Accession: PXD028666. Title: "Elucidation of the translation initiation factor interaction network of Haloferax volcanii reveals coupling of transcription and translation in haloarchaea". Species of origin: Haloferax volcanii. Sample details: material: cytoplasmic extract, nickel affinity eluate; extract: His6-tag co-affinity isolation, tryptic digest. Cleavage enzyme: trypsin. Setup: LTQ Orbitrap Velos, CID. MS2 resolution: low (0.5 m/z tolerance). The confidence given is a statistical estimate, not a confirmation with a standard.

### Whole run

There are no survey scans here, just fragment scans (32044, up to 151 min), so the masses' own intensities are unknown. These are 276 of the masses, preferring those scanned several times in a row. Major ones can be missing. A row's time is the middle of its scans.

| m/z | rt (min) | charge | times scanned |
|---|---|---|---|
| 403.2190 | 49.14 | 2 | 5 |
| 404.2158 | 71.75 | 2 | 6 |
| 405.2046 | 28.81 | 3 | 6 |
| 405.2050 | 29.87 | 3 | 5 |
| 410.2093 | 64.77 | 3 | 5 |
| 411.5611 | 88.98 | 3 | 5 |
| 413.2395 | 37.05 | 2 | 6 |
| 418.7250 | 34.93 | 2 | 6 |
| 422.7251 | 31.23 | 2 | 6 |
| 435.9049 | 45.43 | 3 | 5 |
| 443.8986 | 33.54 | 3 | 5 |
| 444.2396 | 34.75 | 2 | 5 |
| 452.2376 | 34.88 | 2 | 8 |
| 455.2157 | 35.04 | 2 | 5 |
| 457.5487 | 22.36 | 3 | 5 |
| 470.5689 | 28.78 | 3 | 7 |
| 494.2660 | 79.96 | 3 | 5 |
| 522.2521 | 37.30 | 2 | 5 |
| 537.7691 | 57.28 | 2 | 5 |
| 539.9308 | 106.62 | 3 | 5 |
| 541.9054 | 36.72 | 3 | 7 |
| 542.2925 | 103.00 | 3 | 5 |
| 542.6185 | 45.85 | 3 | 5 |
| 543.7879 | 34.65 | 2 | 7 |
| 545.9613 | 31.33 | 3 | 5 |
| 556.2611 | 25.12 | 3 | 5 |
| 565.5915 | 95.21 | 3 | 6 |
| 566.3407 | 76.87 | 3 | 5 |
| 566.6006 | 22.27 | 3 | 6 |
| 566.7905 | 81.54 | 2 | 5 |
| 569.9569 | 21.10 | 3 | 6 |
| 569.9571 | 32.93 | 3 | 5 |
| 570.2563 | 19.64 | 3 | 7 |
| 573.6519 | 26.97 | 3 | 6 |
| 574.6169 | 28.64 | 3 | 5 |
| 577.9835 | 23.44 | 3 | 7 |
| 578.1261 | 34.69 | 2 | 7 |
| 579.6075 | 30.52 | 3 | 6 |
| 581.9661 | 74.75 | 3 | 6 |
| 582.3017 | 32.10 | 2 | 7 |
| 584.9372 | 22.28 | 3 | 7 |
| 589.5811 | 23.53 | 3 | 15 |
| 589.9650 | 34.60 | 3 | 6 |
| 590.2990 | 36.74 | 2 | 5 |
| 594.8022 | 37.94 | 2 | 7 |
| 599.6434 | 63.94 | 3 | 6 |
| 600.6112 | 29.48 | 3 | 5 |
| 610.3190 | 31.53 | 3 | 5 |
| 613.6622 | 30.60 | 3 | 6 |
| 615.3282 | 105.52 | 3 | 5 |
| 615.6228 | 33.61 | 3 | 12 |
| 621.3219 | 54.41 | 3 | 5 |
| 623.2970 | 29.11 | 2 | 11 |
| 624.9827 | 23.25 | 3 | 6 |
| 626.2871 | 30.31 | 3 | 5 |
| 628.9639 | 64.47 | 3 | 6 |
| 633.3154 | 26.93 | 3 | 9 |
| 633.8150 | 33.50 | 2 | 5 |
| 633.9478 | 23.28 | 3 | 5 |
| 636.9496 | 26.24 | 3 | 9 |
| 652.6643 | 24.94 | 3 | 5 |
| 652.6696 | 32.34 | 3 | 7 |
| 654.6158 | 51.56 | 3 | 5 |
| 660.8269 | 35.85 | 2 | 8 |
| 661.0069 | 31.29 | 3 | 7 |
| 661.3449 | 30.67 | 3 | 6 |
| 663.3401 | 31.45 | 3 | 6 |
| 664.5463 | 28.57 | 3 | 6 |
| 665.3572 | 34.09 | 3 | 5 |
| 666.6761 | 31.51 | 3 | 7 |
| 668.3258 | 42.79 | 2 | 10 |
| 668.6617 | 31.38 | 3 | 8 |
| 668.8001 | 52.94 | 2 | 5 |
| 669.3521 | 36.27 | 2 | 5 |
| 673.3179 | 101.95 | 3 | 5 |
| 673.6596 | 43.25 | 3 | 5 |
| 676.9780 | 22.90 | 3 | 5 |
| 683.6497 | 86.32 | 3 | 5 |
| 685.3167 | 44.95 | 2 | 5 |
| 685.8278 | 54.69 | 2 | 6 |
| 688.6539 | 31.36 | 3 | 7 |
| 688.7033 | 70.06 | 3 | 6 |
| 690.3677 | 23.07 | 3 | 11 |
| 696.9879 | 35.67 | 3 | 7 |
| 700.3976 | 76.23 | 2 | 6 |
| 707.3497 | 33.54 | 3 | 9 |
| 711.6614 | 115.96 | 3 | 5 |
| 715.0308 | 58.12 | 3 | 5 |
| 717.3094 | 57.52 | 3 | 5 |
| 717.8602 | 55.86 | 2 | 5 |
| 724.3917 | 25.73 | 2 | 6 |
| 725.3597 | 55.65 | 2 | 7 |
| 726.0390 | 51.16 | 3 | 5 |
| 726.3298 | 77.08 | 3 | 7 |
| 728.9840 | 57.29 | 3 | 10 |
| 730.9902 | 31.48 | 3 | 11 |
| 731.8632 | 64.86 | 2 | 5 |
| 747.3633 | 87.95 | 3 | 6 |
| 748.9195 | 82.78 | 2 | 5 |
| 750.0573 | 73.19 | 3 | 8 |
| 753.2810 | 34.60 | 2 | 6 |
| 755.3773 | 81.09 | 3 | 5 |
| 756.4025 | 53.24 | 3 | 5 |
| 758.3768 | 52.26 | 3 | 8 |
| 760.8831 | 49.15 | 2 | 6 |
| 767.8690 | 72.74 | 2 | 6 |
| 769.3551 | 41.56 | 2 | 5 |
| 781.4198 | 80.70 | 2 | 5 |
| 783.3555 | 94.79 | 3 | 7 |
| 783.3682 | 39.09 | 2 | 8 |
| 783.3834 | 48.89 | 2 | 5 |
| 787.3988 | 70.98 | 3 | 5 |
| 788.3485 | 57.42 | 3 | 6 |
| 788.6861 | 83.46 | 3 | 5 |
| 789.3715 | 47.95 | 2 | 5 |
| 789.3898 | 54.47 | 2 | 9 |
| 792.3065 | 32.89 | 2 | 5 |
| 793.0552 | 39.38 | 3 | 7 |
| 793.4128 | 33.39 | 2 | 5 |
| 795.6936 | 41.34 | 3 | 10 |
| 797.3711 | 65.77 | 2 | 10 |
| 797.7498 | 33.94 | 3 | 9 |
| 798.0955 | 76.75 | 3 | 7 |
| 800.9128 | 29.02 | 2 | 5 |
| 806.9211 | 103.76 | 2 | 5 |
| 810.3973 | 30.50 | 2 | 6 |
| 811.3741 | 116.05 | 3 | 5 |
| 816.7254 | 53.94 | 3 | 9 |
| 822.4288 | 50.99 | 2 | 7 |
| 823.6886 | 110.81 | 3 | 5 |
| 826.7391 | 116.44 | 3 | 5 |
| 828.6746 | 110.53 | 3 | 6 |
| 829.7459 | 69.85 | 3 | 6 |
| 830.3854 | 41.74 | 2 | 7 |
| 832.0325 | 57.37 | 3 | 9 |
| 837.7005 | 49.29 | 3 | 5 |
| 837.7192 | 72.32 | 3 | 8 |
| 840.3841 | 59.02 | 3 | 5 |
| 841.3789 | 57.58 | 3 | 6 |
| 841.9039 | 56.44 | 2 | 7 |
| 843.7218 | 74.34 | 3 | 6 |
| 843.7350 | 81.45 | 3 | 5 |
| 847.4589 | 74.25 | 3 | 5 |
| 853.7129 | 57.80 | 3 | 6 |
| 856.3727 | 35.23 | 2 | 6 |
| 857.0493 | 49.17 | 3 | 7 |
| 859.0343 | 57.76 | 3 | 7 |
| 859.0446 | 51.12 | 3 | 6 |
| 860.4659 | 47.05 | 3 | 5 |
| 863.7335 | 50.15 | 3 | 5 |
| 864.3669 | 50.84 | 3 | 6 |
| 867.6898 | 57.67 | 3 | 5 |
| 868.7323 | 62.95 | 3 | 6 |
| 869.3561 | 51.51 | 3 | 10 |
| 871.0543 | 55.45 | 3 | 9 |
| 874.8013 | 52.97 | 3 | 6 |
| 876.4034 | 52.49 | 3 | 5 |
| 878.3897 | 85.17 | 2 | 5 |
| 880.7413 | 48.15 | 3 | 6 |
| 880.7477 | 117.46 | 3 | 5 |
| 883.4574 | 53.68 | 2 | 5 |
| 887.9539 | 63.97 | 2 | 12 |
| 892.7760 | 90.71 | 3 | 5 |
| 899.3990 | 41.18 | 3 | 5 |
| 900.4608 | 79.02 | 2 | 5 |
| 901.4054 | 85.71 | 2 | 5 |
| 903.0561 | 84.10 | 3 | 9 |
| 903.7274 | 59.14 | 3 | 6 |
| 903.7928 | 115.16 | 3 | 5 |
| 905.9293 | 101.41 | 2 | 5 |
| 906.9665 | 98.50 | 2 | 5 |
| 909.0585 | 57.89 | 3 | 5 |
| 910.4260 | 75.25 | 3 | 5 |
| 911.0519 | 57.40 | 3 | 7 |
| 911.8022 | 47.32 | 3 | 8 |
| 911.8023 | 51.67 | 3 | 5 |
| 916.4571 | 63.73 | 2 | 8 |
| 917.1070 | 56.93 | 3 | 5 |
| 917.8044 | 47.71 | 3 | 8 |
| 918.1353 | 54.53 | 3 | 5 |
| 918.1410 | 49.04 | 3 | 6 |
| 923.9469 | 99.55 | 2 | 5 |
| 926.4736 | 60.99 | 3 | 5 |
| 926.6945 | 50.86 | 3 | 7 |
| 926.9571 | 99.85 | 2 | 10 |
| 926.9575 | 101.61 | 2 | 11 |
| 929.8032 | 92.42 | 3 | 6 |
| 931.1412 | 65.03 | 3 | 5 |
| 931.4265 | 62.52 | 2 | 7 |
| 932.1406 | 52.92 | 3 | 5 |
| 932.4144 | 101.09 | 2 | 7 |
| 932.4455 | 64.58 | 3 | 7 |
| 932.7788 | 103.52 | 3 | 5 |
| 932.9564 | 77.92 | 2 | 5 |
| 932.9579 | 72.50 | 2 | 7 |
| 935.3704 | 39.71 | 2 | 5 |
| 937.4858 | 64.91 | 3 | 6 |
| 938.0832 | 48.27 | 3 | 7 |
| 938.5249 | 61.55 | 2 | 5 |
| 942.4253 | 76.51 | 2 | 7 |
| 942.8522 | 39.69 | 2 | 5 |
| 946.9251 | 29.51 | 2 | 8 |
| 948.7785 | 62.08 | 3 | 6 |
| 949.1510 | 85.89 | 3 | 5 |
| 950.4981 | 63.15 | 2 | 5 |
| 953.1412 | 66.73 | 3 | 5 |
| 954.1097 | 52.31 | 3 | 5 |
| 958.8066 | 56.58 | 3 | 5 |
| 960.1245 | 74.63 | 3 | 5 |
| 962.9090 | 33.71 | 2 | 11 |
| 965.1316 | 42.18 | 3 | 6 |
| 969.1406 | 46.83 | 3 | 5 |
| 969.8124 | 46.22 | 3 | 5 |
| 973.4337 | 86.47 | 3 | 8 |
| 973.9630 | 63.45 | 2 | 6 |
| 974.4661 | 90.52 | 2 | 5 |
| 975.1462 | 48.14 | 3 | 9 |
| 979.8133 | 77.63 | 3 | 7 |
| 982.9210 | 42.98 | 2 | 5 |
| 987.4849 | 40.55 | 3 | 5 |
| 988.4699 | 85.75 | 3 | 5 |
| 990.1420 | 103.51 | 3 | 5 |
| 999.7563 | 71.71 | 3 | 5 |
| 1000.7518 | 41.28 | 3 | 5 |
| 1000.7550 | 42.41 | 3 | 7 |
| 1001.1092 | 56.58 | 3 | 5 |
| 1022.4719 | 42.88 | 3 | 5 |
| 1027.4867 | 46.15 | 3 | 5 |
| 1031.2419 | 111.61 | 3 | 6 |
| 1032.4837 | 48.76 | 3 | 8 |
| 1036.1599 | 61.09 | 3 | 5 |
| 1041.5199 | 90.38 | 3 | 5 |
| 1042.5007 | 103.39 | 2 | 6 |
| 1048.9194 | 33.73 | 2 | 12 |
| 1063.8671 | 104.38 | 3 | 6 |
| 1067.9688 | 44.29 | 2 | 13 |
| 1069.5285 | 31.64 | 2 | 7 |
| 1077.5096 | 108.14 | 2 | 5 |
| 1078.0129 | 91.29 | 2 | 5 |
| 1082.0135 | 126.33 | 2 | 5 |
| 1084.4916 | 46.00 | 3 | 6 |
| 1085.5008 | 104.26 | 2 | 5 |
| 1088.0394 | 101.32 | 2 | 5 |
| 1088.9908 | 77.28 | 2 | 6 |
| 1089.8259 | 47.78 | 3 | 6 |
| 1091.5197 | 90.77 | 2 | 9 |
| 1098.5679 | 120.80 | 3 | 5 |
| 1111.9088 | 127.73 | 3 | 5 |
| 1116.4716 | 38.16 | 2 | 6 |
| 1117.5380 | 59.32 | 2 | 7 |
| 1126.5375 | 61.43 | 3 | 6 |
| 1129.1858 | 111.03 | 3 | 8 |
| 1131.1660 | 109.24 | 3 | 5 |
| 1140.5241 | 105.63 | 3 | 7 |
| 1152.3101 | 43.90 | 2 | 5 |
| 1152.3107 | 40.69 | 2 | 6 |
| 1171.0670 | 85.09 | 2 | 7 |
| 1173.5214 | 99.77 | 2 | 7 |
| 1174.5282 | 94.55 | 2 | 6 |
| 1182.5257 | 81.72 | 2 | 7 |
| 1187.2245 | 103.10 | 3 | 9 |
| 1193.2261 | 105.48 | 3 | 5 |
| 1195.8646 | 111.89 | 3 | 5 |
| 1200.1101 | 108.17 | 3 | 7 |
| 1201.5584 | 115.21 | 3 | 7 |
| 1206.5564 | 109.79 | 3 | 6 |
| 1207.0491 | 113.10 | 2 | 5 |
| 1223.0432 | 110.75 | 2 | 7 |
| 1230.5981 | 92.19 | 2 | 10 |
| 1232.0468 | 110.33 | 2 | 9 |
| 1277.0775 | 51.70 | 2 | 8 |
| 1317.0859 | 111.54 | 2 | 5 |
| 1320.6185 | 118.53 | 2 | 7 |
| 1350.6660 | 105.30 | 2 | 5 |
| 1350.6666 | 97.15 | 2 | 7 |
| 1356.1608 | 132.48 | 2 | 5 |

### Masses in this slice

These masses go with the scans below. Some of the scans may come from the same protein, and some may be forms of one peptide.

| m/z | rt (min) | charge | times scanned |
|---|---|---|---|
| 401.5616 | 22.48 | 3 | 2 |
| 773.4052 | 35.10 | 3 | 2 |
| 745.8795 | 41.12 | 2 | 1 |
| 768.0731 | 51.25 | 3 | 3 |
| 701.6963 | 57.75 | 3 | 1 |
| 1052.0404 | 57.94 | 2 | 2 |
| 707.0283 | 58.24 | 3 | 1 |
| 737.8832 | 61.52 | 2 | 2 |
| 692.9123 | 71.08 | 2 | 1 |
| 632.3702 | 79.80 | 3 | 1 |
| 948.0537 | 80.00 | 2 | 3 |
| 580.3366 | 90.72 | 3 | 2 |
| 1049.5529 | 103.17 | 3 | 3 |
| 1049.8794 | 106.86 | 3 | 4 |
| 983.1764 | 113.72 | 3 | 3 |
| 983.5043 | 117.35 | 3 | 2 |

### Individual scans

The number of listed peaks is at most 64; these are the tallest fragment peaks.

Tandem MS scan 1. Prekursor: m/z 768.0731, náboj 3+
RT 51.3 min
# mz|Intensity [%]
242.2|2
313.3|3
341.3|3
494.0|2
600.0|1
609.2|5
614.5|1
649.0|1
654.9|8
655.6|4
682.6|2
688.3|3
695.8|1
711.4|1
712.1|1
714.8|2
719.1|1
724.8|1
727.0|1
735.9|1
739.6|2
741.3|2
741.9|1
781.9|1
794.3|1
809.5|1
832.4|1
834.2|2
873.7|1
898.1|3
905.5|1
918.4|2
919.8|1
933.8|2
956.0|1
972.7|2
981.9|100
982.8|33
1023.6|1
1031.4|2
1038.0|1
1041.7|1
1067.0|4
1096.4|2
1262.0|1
Ranking:
#1 LGAVPAMTTASEAAGKQGVESKAK, probability 90%
Protein: Cobalt-precorrin 5A hydrolase (cbiG, A0A8T5CAB2)
Interpreted peaks: 981.9 [y20(2+)], 654.9 [y20(3+)], 1067.0 [y22(2+)], 313.3 [a4], 341.3 [b4]

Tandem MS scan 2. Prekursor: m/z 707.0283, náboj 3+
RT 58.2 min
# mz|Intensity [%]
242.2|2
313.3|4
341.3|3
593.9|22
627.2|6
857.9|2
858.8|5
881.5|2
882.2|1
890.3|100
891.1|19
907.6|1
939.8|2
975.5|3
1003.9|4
Compared with scan 1, the neutral mass is about 183.13 Da lighter. Recurring here: that scan's b4. Moved by the same mass, divided by the ion's charge: that scan's y20(2+) to 890.3 (y18(2+) here), y20(3+) to 593.9 (y18(3+) here).
Ranking:
#1 LGAVPAM[Oxidation]TTASEAAGKQGVESK, probability 60%
Protein: Cobalt-precorrin 5A hydrolase (cbiG, A0A8T5CAB2), if the peptide is right
Interpreted peaks: 890.3 [y18(2+)], 593.9 [y18(3+)], 1003.9 [y21(2+)], 313.3 [a4], 341.3 [b4], 242.2 [b3], 939.8 [y19(2+)]

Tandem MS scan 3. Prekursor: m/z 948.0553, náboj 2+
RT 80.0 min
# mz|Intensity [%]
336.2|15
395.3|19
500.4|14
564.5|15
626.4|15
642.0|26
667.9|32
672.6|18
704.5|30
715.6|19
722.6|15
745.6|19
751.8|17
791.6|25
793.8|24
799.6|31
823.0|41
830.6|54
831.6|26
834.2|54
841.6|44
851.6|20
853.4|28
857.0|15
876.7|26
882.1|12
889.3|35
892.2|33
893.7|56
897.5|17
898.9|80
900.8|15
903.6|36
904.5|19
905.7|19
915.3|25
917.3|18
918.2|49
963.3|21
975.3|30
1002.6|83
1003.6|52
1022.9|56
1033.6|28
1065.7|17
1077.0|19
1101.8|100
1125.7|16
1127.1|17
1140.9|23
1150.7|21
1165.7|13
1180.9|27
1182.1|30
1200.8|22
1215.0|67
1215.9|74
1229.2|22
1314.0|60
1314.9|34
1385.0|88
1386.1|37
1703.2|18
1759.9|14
Ranking:
#1 LDGPKAVLVGDDVTVLKR, probability 90%
Protein: Cobalt-precorrin 5A hydrolase (cbiG, A0A8T5CAB2)
Interpreted peaks: 1101.8 [y10], 1385.0 [y13], 1002.6 [y9], 1215.0 [y11], 1314.0 [y12], 893.7 [b9], 830.6 [y7], 834.2 [y16(2+)], 1003.6 [y9 isotope], 1386.1 [y13 isotope], 1314.9 [y12 isotope], 876.7 [b9-NH3], 831.6 [y7 isotope], 715.6 [y6], 1703.2 [b17-H2O], 1065.7 [b11], 564.5 [b6-H2O]

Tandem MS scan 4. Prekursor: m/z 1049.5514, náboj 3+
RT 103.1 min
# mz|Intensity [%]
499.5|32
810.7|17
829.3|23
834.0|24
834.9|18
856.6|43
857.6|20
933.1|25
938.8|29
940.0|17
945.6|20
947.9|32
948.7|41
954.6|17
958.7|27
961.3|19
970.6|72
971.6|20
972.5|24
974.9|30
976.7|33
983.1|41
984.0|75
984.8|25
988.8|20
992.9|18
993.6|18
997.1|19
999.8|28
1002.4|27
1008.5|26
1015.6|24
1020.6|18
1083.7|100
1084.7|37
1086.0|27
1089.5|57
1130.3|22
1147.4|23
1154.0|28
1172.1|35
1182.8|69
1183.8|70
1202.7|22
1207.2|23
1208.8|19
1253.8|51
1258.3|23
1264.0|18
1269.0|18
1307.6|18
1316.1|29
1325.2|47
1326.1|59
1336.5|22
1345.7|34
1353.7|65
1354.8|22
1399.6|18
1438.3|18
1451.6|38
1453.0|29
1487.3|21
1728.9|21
Ranking:
#1 AKALDSHVVNGDSTVATNLAVLNDELGPVAR, probability 90%
Protein: Cobalt-precorrin 5A hydrolase (cbiG, A0A8T5CAB2)
Interpreted peaks: 1083.7 [y10], 970.6 [y9], 1182.8 [y11], 1089.5 [b22(2+)], 1253.8 [y12], 856.6 [y8], 983.1 [b20(2+)], 1451.6 [b29(2+)], 1084.7 [y10 isotope], 499.5 [y5 or b5], 947.9 [b19(2+)], 938.8 [b19-H2O(2+)], 834.0 [b17(2+)], 971.6 [y9 isotope], 857.6 [y8 isotope]

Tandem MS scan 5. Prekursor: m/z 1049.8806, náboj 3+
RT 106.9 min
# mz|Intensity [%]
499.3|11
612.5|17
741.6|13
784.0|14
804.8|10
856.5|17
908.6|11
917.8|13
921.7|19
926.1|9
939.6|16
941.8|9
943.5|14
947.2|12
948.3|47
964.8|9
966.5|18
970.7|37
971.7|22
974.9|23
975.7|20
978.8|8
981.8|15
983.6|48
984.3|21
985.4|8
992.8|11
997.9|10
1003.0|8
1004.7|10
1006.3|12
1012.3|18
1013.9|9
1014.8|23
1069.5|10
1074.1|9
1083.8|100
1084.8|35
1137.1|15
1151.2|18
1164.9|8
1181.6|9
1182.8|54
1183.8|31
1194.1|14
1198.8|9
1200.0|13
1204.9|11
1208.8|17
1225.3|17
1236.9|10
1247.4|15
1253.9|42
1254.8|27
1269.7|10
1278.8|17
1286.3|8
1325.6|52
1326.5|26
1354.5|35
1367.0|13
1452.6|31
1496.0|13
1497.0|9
Relative to scan 4, the neutral mass is about 0.99 Da heavier. Recurring here: that scan's b19(2+), y8, y9, y10, y11 and y12.
Ranking:
#1 AKALDSHVVN[Deamidated]GDSTVATNLAVLNDELGPVAR, probability 65%
Protein: Cobalt-precorrin 5A hydrolase (cbiG, A0A8T5CAB2), if the peptide is right
Interpreted peaks: 1083.8 [y10], 1182.8 [y11], 1325.6 [y26(2+) or b26(2+)], 983.6 [b20(2+)], 948.3 [b19(2+)], 1253.9 [y12], 970.7 [y9], 1084.8 [y10 isotope], 1183.8 [y11 isotope], 1254.8 [y12 isotope], 971.7 [y9 isotope], 921.7 [b9], 1208.8 [b12], 612.5 [y6], 856.5 [y8], 1278.8 [b13-NH3], 784.0 [b16(2+)], 1496.0 [b15], 1367.0 [y13], 741.6 [y7], 1497.0 [b15 isotope]

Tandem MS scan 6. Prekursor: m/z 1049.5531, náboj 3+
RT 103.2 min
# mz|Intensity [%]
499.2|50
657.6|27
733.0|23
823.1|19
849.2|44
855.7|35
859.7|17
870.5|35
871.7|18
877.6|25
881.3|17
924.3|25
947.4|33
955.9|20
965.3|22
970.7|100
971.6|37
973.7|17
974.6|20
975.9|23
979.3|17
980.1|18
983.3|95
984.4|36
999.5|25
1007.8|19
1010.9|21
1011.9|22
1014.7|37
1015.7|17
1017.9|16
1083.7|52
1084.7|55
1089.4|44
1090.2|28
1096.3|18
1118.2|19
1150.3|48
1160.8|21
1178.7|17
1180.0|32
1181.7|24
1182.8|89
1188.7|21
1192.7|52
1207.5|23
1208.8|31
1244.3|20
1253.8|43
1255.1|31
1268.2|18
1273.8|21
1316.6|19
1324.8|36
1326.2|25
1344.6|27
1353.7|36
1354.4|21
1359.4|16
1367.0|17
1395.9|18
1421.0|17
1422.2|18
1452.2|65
The same precursor as scan 4 and at about the same time. Shared peaks include scan 4's b19(2+), b22(2+), y10, y11 and y12.
Ranking:
#1 AKALDSHVVNGDSTVATNLAVLNDELGPVAR, probability 90%
Protein: Cobalt-precorrin 5A hydrolase (cbiG, A0A8T5CAB2)
Interpreted peaks: 970.7 [y9 or y19(2+)], 983.3 [b20(2+) or y29(3+)], 1182.8 [y11], 1083.7 [y10], 1089.4 [b22(2+)], 1253.8 [y12], 1324.8 [y26(2+) or b26(2+)], 947.4 [b19(2+)], 1207.5 [b12], 1268.2 [b25(2+)], 1395.9 [b14], 1367.0 [y13]

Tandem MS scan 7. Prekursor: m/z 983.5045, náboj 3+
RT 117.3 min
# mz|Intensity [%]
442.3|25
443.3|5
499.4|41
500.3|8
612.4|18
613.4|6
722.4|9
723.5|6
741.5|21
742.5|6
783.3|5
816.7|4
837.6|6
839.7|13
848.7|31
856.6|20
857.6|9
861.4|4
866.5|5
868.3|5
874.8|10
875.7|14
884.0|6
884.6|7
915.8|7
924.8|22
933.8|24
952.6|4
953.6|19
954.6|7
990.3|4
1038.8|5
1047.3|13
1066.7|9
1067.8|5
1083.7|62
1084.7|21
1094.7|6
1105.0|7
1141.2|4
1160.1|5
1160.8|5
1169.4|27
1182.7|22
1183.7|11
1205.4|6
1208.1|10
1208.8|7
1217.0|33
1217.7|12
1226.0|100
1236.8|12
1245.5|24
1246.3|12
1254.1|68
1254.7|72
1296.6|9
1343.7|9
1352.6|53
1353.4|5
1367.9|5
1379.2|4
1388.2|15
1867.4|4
Relative to scan 4, this peptide measures about 198.14 Da lighter. The peaks in common include scan 4's y8, y10 and y11. Moved by the same mass, divided by the ion's charge: scan 4's b19(2+) to 848.7 (b17(2+) here), b22(2+) to 990.3 (b20(2+) here), b29(2+) to 1352.6 (b27(2+) here).
Ranking:
#1 ALDSHVVN[Deamidated]GDSTVATNLAVLNDELGPVAR, probability 85%
Protein: Cobalt-precorrin 5A hydrolase (cbiG, A0A8T5CAB2)
Interpreted peaks: 1226.0 [b24(2+)], 1254.1 [b25(2+)], 1083.7 [y10], 1352.6 [b27(2+)], 499.4 [y5], 848.7 [b17(2+)], 1169.4 [b23(2+)], 442.3 [y4], 1245.5 [b25-H2O(2+) or b25-NH3(2+)], 933.8 [b19(2+)], 924.8 [b19-H2O(2+)], 1182.7 [y11], 1084.7 [y10 isotope], 741.5 [y7], 856.6 [y8], 953.6 [y9-NH3], 612.4 [y6], 1388.2 [b28(2+)], 1047.3 [b21(2+)], 839.7 [b17-H2O(2+)], 1236.8 [y12-NH3], 1183.7 [y11 isotope], 1066.7 [y10-NH3], 1296.6 [b13], 857.6 [y8 isotope], 722.4 [b7], 500.3 [y5 isotope], 954.6 [y9-NH3 isotope], 837.6 [b8], 742.5 [y7 isotope], 613.4 [y6 isotope], 1160.1 [b23-H2O(2+)], 1067.8 [y10-NH3 isotope], 443.3 [y4 isotope], 1367.9 [b14], 866.5 [a9], 952.6 [y9-H2O], 990.3 [b20(2+)]

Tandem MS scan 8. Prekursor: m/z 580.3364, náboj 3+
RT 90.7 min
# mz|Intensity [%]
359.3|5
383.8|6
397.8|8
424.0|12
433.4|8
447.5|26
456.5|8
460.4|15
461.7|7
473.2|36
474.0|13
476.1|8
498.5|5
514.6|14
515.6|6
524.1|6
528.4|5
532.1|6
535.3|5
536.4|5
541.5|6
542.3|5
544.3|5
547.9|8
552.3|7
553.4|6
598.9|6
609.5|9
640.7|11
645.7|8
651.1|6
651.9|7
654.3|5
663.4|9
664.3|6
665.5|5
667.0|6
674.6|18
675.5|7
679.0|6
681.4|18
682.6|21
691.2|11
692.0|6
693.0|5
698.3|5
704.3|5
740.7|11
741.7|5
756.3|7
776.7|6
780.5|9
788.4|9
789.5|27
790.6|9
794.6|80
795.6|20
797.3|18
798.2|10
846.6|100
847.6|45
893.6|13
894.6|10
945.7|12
Compared with scan 3, this peptide measures about 156.11 Da lighter. Recurring here: that scan's b9. Shifted by that mass: that scan's y7 to 674.6 (y6 here), y9 to 846.6 (y8 here), y10 to 945.7 (y9 here).
Ranking:
#1 LDGPKAVLVGDDVTVLK, probability 99%
Protein: Cobalt-precorrin 5A hydrolase (cbiG, A0A8T5CAB2)
Interpreted peaks: 846.6 [y8], 794.6 [b8], 847.6 [y8 isotope], 473.2 [y9(2+)], 789.5 [y7], 447.5 [b9(2+)], 795.6 [b8 isotope], 797.3 [b16(2+)], 681.4 [b7], 674.6 [y6], 460.4 [y4], 893.6 [b9], 945.7 [y9], 424.0 [y8(2+)], 691.2 [b14(2+)], 740.7 [b15(2+)], 640.7 [b13(2+)], 663.4 [b7-H2O], 790.6 [y7 isotope], 397.8 [b8(2+)], 476.1 [b10(2+)], 675.5 [y6 isotope], 679.0 [y13(2+)], 541.5 [y5-H2O], 359.3 [y3]

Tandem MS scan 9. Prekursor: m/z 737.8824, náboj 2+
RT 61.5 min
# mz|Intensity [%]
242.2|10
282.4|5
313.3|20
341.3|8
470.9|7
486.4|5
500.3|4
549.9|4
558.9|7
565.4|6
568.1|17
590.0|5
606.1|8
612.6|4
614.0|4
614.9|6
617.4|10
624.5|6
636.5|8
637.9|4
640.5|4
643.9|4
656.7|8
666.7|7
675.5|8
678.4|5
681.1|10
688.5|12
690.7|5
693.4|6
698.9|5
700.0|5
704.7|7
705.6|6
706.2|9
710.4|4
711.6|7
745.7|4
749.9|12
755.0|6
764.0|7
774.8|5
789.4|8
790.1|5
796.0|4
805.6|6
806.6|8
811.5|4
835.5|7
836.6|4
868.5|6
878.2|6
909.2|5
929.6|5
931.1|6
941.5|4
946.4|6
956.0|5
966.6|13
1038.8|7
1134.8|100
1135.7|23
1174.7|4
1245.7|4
Ranking:
#1 LGAVPAMTTASEAAGK, probability 90%
Protein: Cobalt-precorrin 5A hydrolase (cbiG, A0A8T5CAB2)
Interpreted peaks: 1134.8 [y12], 1135.7 [y12 isotope], 313.3 [a4], 568.1 [y12(2+)], 966.6 [y10], 242.2 [b3], 617.4 [y13(2+)], 341.3 [b4], 835.5 [y9], 836.6 [y9 isotope], 640.5 [b7]

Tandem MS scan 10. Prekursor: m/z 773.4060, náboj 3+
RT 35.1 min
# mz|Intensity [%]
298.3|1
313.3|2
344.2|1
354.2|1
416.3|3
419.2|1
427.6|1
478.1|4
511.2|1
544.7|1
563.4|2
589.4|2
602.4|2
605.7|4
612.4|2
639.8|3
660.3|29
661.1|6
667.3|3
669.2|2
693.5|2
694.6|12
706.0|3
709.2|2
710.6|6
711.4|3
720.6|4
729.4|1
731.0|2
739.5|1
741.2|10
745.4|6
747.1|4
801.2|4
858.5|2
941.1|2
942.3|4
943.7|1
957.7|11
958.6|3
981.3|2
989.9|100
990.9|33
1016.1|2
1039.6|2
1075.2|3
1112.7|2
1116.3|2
Ranking:
#1 LGAVPAM[Oxidation]TTASEAAGKQGVESKAK, probability 90%
Protein: Cobalt-precorrin 5A hydrolase (cbiG, A0A8T5CAB2)
Interpreted peaks: 989.9 [y20(2+)], 660.3 [y20(3+)], 957.7 [y9-NH3], 801.2 [b17(2+)], 958.6 [y9-NH3 isotope], 416.3 [y4-NH3], 313.3 [a4], 731.0 [y15(2+)]

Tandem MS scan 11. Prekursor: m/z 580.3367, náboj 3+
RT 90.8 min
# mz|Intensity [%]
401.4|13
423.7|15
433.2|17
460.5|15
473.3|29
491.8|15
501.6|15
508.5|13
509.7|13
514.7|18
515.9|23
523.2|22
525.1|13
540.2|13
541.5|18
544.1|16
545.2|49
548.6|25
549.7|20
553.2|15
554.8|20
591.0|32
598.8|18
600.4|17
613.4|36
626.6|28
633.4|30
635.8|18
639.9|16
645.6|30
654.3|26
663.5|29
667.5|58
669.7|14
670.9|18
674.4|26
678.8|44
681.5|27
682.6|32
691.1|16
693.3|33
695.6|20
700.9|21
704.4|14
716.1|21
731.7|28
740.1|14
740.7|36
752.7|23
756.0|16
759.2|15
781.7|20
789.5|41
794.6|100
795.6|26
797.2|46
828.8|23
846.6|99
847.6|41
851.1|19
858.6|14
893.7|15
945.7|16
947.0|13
Same precursor as scan 8 and at about the same time. Shared peaks include scan 8's b16(2+), y4, y6, y7, y8, y8(2+), y9(2+) and y13(2+).
Ranking:
#1 LDGPKAVLVGDDVTVLK, probability 99%
Protein: Cobalt-precorrin 5A hydrolase (cbiG, A0A8T5CAB2)
Interpreted peaks: 794.6 [b8], 846.6 [y8], 797.2 [b16(2+)], 678.8 [y13(2+)], 789.5 [y7], 847.6 [y8 isotope], 740.7 [b15(2+)], 591.0 [b12(2+)], 473.3 [y9(2+)], 681.5 [b7], 674.4 [y6], 795.6 [b8 isotope], 691.1 [b14(2+)], 756.0 [y15(2+)], 460.5 [y4], 893.7 [b9], 423.7 [y8(2+)]

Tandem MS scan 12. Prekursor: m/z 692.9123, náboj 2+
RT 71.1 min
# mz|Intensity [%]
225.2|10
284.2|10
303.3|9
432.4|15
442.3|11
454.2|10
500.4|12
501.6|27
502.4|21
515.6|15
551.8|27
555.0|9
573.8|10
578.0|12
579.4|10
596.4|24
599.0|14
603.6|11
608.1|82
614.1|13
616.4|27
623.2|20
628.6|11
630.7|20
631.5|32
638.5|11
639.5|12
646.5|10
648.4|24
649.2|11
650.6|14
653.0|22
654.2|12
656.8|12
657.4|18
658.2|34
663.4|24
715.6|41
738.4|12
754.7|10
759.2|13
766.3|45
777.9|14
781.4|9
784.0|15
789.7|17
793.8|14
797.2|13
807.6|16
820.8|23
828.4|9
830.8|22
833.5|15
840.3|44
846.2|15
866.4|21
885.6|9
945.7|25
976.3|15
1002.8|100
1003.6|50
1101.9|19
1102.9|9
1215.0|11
Against scan 3, this peptide measures about 510.29 Da lighter. Recurring here: scan 3's y6, y7, y9, y10 and y11.
Ranking:
#1 AVLVGDDVTVLKR, probability 99%
Protein: Cobalt-precorrin 5A hydrolase (cbiG, A0A8T5CAB2)
Interpreted peaks: 1002.8 [y9], 608.1 [y11(2+)], 1003.6 [y9 isotope], 715.6 [y6], 945.7 [y8], 830.8 [y7], 1101.9 [y10], 515.6 [y4], 1215.0 [y11], 1102.9 [y10 isotope], 303.3 [y2]

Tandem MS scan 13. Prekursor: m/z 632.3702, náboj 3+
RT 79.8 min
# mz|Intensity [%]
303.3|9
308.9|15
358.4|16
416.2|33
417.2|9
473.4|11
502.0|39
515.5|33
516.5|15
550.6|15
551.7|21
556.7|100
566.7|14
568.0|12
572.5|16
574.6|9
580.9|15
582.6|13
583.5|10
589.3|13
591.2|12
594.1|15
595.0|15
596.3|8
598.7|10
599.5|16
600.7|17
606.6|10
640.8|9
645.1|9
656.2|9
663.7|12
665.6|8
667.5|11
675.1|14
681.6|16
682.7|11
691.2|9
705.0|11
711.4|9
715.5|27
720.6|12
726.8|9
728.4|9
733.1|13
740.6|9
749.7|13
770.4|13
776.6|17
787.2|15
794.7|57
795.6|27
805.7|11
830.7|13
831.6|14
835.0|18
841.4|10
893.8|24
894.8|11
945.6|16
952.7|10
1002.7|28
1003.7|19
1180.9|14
The same neutral mass as scan 3, in a different charge state and at about the same time. Recurring here: that scan's b9, y6, y7 and y9.
Ranking:
#1 LDGPKAVLVGDDVTVLKR, probability 99%
Protein: Cobalt-precorrin 5A hydrolase (cbiG, A0A8T5CAB2)
Interpreted peaks: 556.7 [y16(3+)], 794.7 [b8], 502.0 [y9(2+)], 416.2 [y3], 515.5 [y4], 1002.7 [y9], 715.5 [y6], 795.6 [b8 isotope], 893.8 [b9], 551.7 [y10(2+)], 1003.7 [y9 isotope], 776.6 [b8-H2O], 681.6 [b7], 945.6 [y8], 308.9 [y5(2+)], 516.5 [y4 isotope], 1180.9 [b12], 830.7 [y7], 591.2 [b12(2+)], 894.8 [b9 isotope], 805.7 [y15(2+)], 303.3 [y2], 640.8 [b13(2+)], 740.6 [b15(2+)], 691.2 [b14(2+)], 417.2 [y3 isotope]

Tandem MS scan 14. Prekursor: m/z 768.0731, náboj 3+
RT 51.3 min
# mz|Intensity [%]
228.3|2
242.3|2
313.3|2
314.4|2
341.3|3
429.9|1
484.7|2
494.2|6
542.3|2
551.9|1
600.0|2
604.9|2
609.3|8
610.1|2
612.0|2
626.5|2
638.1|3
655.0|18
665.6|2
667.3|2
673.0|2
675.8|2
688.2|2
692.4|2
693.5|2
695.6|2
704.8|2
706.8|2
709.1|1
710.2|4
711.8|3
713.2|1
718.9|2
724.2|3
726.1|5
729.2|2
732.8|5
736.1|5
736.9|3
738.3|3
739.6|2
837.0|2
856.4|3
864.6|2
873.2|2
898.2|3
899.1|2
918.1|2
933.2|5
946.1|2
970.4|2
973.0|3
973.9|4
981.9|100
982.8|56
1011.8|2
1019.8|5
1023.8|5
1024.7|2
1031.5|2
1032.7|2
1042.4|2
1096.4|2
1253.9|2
Same precursor as scan 1 and at about the same time. Shared peaks include scan 1's b4, y20(2+) and y20(3+).
Ranking:
#1 LGAVPAMTTASEAAGKQGVESKAK, probability 90%
Protein: Cobalt-precorrin 5A hydrolase (cbiG, A0A8T5CAB2)
Interpreted peaks: 981.9 [y20(2+)], 655.0 [y20(3+)], 933.2 [y19(2+)], 341.3 [b4], 1031.5 [y10], 242.3 [b3], 1032.7 [y10 isotope]

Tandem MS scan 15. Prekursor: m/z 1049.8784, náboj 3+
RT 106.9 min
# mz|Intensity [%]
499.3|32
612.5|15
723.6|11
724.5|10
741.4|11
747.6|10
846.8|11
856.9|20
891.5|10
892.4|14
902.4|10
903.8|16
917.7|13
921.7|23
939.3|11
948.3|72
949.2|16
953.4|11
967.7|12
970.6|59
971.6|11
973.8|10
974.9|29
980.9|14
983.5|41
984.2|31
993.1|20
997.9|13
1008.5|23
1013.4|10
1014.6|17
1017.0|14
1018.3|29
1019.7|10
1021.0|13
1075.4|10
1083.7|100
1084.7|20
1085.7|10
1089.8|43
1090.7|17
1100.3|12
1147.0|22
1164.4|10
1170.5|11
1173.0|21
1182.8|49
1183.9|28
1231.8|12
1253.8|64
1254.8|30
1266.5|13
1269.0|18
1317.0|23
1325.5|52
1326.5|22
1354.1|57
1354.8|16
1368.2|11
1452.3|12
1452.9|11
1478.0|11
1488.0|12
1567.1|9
Against scan 6, the neutral mass is about 0.98 Da heavier. Shared peaks include scan 6's b22(2+), y10, y11 and y12.
Ranking:
#1 AKALDSHVVN[Deamidated]GDSTVATNLAVLNDELGPVAR, probability 70%
#2 AKALDSHVVNGDSTVATN[Deamidated]LAVLNDELGPVAR, probability 10%
Protein: Cobalt-precorrin 5A hydrolase (cbiG, A0A8T5CAB2), if the peptide is right
Interpreted peaks, assuming the first: 1083.7 [y10], 948.3 [b19(2+)], 1253.8 [y12], 970.6 [y9], 1354.1 [b27(2+)], 1325.5 [y26(2+) or b26(2+)], 1182.8 [y11], 1089.8 [b22(2+)], 983.5 [b20(2+)], 499.3 [y5 or b5], 1254.8 [y12 isotope], 1183.9 [y11 isotope], 921.7 [b9], 1147.0 [b23(2+)], 1084.7 [y10 isotope], 1269.0 [b25(2+)], 612.5 [y6], 971.6 [y9 isotope], 741.4 [y7 or y14(2+)], 939.3 [b19-H2O(2+)], 723.6 [b7 or y7-H2O], 891.5 [b18(2+)]

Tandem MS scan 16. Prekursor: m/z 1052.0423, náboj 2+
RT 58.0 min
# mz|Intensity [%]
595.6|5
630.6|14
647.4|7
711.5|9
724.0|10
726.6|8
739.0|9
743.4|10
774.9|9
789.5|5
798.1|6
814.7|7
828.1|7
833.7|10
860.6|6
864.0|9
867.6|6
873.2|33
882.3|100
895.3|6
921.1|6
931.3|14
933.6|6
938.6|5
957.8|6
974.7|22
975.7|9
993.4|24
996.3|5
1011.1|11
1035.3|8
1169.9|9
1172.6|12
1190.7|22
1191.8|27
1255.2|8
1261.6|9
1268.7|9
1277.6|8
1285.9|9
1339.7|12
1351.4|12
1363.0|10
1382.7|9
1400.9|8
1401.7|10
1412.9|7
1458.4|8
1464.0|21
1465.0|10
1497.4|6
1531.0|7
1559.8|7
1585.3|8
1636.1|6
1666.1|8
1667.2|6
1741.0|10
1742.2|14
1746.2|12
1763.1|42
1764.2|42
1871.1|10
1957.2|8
Against scan 9, this peptide measures about 628.32 Da heavier. Shifted by that mass, divided by the ion's charge: that scan's y9 to 1464.0 (y15 here), y12 to 1763.1 (y18 here), y12(2+) to 882.3 (y18(2+) here).
Ranking:
#1 LGAVPAMTTASEAAGKQGVESK, probability 99%
Protein: Cobalt-precorrin 5A hydrolase (cbiG, A0A8T5CAB2)
Interpreted peaks: 882.3 [y18(2+)], 1764.2 [y18 isotope], 1763.1 [y18], 873.2 [y18-H2O(2+)], 974.7 [y10], 1190.7 [y12], 1464.0 [y15], 1742.2 [b19 isotope], 1465.0 [y15 isotope], 1741.0 [b19], 1363.0 [y14], 833.7 [y17(2+)], 975.7 [y10 isotope], 1261.6 [y13], 1666.1 [y17], 1957.2 [b21], 647.4 [y6], 1667.2 [y17 isotope], 957.8 [y10-NH3], 798.1 [y16(2+)]

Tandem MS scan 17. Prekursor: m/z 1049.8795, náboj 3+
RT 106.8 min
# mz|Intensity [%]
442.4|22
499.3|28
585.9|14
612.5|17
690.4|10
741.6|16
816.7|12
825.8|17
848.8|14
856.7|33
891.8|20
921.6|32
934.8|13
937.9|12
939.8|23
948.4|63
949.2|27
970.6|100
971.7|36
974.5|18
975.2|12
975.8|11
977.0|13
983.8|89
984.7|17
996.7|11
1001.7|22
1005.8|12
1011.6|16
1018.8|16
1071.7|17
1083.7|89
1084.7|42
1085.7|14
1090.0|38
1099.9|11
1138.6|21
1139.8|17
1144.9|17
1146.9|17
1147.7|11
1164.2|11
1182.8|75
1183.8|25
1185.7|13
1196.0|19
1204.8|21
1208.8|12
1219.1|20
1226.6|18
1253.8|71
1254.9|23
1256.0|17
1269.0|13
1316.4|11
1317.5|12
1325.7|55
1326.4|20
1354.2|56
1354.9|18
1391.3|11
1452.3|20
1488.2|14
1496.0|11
Relative to scan 6, the neutral mass is about 0.98 Da heavier. Shared peaks include scan 6's y10, y11 and y12.
Ranking:
#1 AKALDSHVVN[Deamidated]GDSTVATNLAVLNDELGPVAR, probability 70%
Protein: Cobalt-precorrin 5A hydrolase (cbiG, A0A8T5CAB2), if the peptide is right
Interpreted peaks: 970.6 [y9], 1083.7 [y10], 983.8 [b20(2+) or y29(3+)], 1182.8 [y11], 1253.8 [y12], 948.4 [b19(2+)], 1325.7 [y26(2+) or b26(2+)], 1084.7 [y10 isotope], 1090.0 [b22(2+)], 971.7 [y9 isotope], 856.7 [y8], 921.6 [b9], 499.3 [b5 or y5], 1183.8 [y11 isotope], 1254.9 [y12 isotope], 442.4 [y4], 891.8 [b18(2+)], 612.5 [y6], 1146.9 [b23(2+)], 741.6 [y7], 1269.0 [b25(2+)], 1208.8 [b12], 1496.0 [b15], 1316.4 [b26-H2O(2+) or y26-H2O(2+)]

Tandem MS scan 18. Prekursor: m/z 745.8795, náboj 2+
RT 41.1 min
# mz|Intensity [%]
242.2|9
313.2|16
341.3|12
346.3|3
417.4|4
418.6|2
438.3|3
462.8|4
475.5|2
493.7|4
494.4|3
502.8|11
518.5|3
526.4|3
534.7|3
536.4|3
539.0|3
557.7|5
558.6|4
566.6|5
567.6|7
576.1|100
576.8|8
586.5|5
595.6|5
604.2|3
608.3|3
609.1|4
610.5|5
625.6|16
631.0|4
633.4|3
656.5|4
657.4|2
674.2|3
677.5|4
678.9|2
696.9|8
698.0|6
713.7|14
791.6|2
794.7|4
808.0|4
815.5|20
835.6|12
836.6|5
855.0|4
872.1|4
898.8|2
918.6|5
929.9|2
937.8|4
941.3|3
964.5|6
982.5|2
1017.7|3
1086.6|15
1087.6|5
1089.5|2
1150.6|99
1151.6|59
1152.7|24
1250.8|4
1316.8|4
Against scan 9, this peptide measures about 15.99 Da heavier. The peaks in common include that scan's b3, b4 and y9. Moved by the same mass, divided by the ion's charge: scan 9's b7 to 656.5, y10 to 982.5, y12 to 1150.6, y12(2+) to 576.1, y13(2+) to 625.6.
Ranking:
#1 LGAVPAM[Oxidation]TTASEAAGK, probability 99%
Protein: Cobalt-precorrin 5A hydrolase (cbiG, A0A8T5CAB2)
Interpreted peaks: 576.1 [y12(2+)], 1150.6 [y12], 1151.6 [y12 isotope], 625.6 [y13(2+)], 313.2 [a4], 835.6 [y9], 341.3 [b4], 242.2 [b3], 964.5 [y10-H2O], 836.6 [y9 isotope], 656.5 [b7], 346.3 [y4], 633.4 [y7], 438.3 [b5], 475.5 [y5], 982.5 [y10]

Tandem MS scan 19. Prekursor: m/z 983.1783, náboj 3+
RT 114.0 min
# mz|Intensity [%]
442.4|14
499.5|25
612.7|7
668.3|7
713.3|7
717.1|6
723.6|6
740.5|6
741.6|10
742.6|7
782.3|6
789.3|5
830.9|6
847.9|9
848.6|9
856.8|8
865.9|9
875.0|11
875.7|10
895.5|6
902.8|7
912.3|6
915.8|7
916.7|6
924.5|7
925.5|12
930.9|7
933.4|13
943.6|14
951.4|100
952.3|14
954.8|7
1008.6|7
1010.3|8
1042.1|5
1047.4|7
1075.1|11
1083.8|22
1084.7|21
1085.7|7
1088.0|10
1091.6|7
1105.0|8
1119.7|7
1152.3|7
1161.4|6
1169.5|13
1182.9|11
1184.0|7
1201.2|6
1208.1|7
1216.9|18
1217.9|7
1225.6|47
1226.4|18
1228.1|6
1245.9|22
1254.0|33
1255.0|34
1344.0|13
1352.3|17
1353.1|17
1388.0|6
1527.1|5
Relative to scan 7, the neutral mass is about 0.98 Da lighter. Recurring here: that scan's b19(2+), y4, y5, y6, y7, y8, y10 and y11.
Ranking:
#1 ALDSHVVNGDSTVATNLAVLNDELGPVAR, probability 90%
Protein: Cobalt-precorrin 5A hydrolase (cbiG, A0A8T5CAB2)
Interpreted peaks: 1254.0 [b25(2+) or y12], 499.5 [y5], 1083.8 [y10], 442.4 [y4], 933.4 [b19(2+)], 1182.9 [y11], 875.7 [b9-H2O], 741.6 [y7], 847.9 [b17(2+)], 856.8 [y8], 1184.0 [y11 isotope], 612.7 [y6], 1008.6 [b10], 723.6 [y7-H2O]

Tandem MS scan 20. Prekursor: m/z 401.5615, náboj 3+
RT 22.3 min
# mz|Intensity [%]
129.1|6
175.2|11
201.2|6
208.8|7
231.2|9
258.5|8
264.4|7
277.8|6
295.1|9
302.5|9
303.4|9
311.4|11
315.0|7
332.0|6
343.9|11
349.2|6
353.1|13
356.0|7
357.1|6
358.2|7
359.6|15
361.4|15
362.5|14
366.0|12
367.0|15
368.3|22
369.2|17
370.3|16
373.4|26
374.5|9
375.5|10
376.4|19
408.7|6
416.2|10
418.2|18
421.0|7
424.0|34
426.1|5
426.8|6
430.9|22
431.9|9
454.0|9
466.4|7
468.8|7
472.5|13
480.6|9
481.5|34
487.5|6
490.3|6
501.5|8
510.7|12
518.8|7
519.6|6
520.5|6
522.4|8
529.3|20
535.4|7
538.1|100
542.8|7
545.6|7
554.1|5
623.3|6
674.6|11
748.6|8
Ranking:
#1 KLDTAEEIKR, probability 99%
Protein: Cobalt-precorrin 5A hydrolase (cbiG, A0A8T5CAB2)
Interpreted peaks: 538.1 [y9(2+)], 424.0 [y7(2+)], 481.5 [y8(2+)], 373.4 [y6(2+)], 529.3 [b5], 175.2 [y1], 416.2 [y3], 303.4 [y2]

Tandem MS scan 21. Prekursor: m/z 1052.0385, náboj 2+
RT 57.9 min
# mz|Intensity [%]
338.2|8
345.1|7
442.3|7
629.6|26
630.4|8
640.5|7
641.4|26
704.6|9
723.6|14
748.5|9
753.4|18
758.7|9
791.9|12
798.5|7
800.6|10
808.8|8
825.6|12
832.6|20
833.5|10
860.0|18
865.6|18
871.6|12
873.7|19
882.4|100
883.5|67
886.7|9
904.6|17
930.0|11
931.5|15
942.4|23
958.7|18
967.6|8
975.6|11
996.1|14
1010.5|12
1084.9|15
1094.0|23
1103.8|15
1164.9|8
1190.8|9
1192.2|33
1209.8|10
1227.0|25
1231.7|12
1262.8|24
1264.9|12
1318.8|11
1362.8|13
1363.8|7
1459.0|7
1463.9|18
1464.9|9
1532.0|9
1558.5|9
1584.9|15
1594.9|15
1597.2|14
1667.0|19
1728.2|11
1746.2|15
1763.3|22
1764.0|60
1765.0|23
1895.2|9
The same precursor as scan 16 and at about the same time. Recurring here: scan 16's y12, y14, y15 and y18(2+).
Ranking:
#1 LGAVPAMTTASEAAGKQGVESK, probability 90%
Protein: Cobalt-precorrin 5A hydrolase (cbiG, A0A8T5CAB2)
Interpreted peaks: 882.4 [y18(2+)], 832.6 [y8], 1463.9 [y15], 1103.8 [y11], 1594.9 [y16], 1584.9 [b17], 931.5 [y19(2+)], 723.6 [b8-H2O or y15-H2O(2+)], 1362.8 [y14], 1464.9 [y15 isotope], 1190.8 [y12], 1363.8 [y14 isotope], 640.5 [b7]

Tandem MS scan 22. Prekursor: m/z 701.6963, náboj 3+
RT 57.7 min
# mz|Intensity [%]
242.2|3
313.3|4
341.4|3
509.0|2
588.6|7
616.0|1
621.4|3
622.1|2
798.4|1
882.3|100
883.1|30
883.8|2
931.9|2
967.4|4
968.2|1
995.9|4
Against scan 1, this peptide measures about 199.13 Da lighter. The peaks in common include that scan's b4. Shifted by that mass, divided by the ion's charge: that scan's y20(2+) to 882.3 (y18(2+) here), y20(3+) to 588.6 (y18(3+) here), y22(2+) to 967.4 (y20(2+) here).
Ranking:
#1 LGAVPAMTTASEAAGKQGVESK, probability 60%
Protein: Cobalt-precorrin 5A hydrolase (cbiG, A0A8T5CAB2), if the peptide is right
Interpreted peaks: 882.3 [y18(2+)], 588.6 [y18(3+)], 313.3 [a4], 967.4 [y20(2+)], 995.9 [y21(2+)], 242.2 [b3], 341.4 [b4], 621.4 [y19(3+)]

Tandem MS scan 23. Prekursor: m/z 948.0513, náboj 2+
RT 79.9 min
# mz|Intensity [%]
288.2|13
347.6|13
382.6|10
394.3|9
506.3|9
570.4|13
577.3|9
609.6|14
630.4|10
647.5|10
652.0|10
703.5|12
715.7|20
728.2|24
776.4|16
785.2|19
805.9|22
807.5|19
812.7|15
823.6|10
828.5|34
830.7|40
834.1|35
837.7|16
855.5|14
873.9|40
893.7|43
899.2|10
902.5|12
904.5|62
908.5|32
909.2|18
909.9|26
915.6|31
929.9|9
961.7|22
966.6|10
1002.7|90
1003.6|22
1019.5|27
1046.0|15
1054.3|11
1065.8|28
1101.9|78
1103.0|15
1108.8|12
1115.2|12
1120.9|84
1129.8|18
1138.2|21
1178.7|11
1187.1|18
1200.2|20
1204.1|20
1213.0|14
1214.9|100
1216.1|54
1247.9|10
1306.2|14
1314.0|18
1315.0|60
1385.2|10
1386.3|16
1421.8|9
Same neutral mass as scan 13, in a different charge state and at about the same time. Shared peaks include scan 13's b9, y6, y7, y9 and y15(2+).
Ranking:
#1 LDGPKAVLVGDDVTVLKR, probability 99%
Protein: Cobalt-precorrin 5A hydrolase (cbiG, A0A8T5CAB2)
Interpreted peaks: 1214.9 [y11], 1002.7 [y9], 1101.9 [y10], 1216.1 [y11 isotope], 893.7 [b9], 830.7 [y7], 834.1 [y16(2+)], 1065.8 [b11], 805.9 [y15(2+)], 1003.6 [y9 isotope], 715.7 [y6], 1314.0 [y12], 812.7 [y7-H2O], 1103.0 [y10 isotope]

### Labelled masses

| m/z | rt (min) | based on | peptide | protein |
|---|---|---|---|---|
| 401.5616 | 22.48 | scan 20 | KLDTAEEIKR | cbiG |
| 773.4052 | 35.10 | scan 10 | LGAVPAM[Oxidation]TTASEAAGKQGVESKAK | cbiG |
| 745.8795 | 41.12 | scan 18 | LGAVPAM[Oxidation]TTASEAAGK | cbiG |
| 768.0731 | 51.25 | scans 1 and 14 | LGAVPAMTTASEAAGKQGVESKAK | cbiG |
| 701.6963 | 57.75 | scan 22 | LGAVPAMTTASEAAGKQGVESK (uncertain) | cbiG, if the peptide is right |
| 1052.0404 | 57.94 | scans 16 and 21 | LGAVPAMTTASEAAGKQGVESK | cbiG |
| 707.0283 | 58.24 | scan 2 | LGAVPAM[Oxidation]TTASEAAGKQGVESK (uncertain) | cbiG, if the peptide is right |
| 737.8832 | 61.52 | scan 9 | LGAVPAMTTASEAAGK | cbiG |
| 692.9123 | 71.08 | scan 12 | AVLVGDDVTVLKR | cbiG |
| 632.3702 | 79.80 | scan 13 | LDGPKAVLVGDDVTVLKR | cbiG |
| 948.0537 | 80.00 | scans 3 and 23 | LDGPKAVLVGDDVTVLKR | cbiG |
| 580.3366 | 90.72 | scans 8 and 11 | LDGPKAVLVGDDVTVLK | cbiG |
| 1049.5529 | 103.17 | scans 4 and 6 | AKALDSHVVNGDSTVATNLAVLNDELGPVAR | cbiG |
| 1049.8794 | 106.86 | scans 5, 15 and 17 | AKALDSHVVN[Deamidated]GDSTVATNLAVLNDELGPVAR (uncertain) | cbiG, if the peptide is right |
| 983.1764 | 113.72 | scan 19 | ALDSHVVNGDSTVATNLAVLNDELGPVAR | cbiG |
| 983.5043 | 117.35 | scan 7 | ALDSHVVN[Deamidated]GDSTVATNLAVLNDELGPVAR | cbiG |

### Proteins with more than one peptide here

- Scans 1, 3, 4, 6, 7, 8, 9, 10, 11, 12, 13, 14, 16, 18, 19, 20, 21 and 23: 9 peptides of Cobalt-precorrin 5A hydrolase (cbiG, A0A8T5CAB2). These scans cover residues 38-47 and 132-202 of its 326 residues. Scans 2, 5, 15, 17 and 22 may belong here too.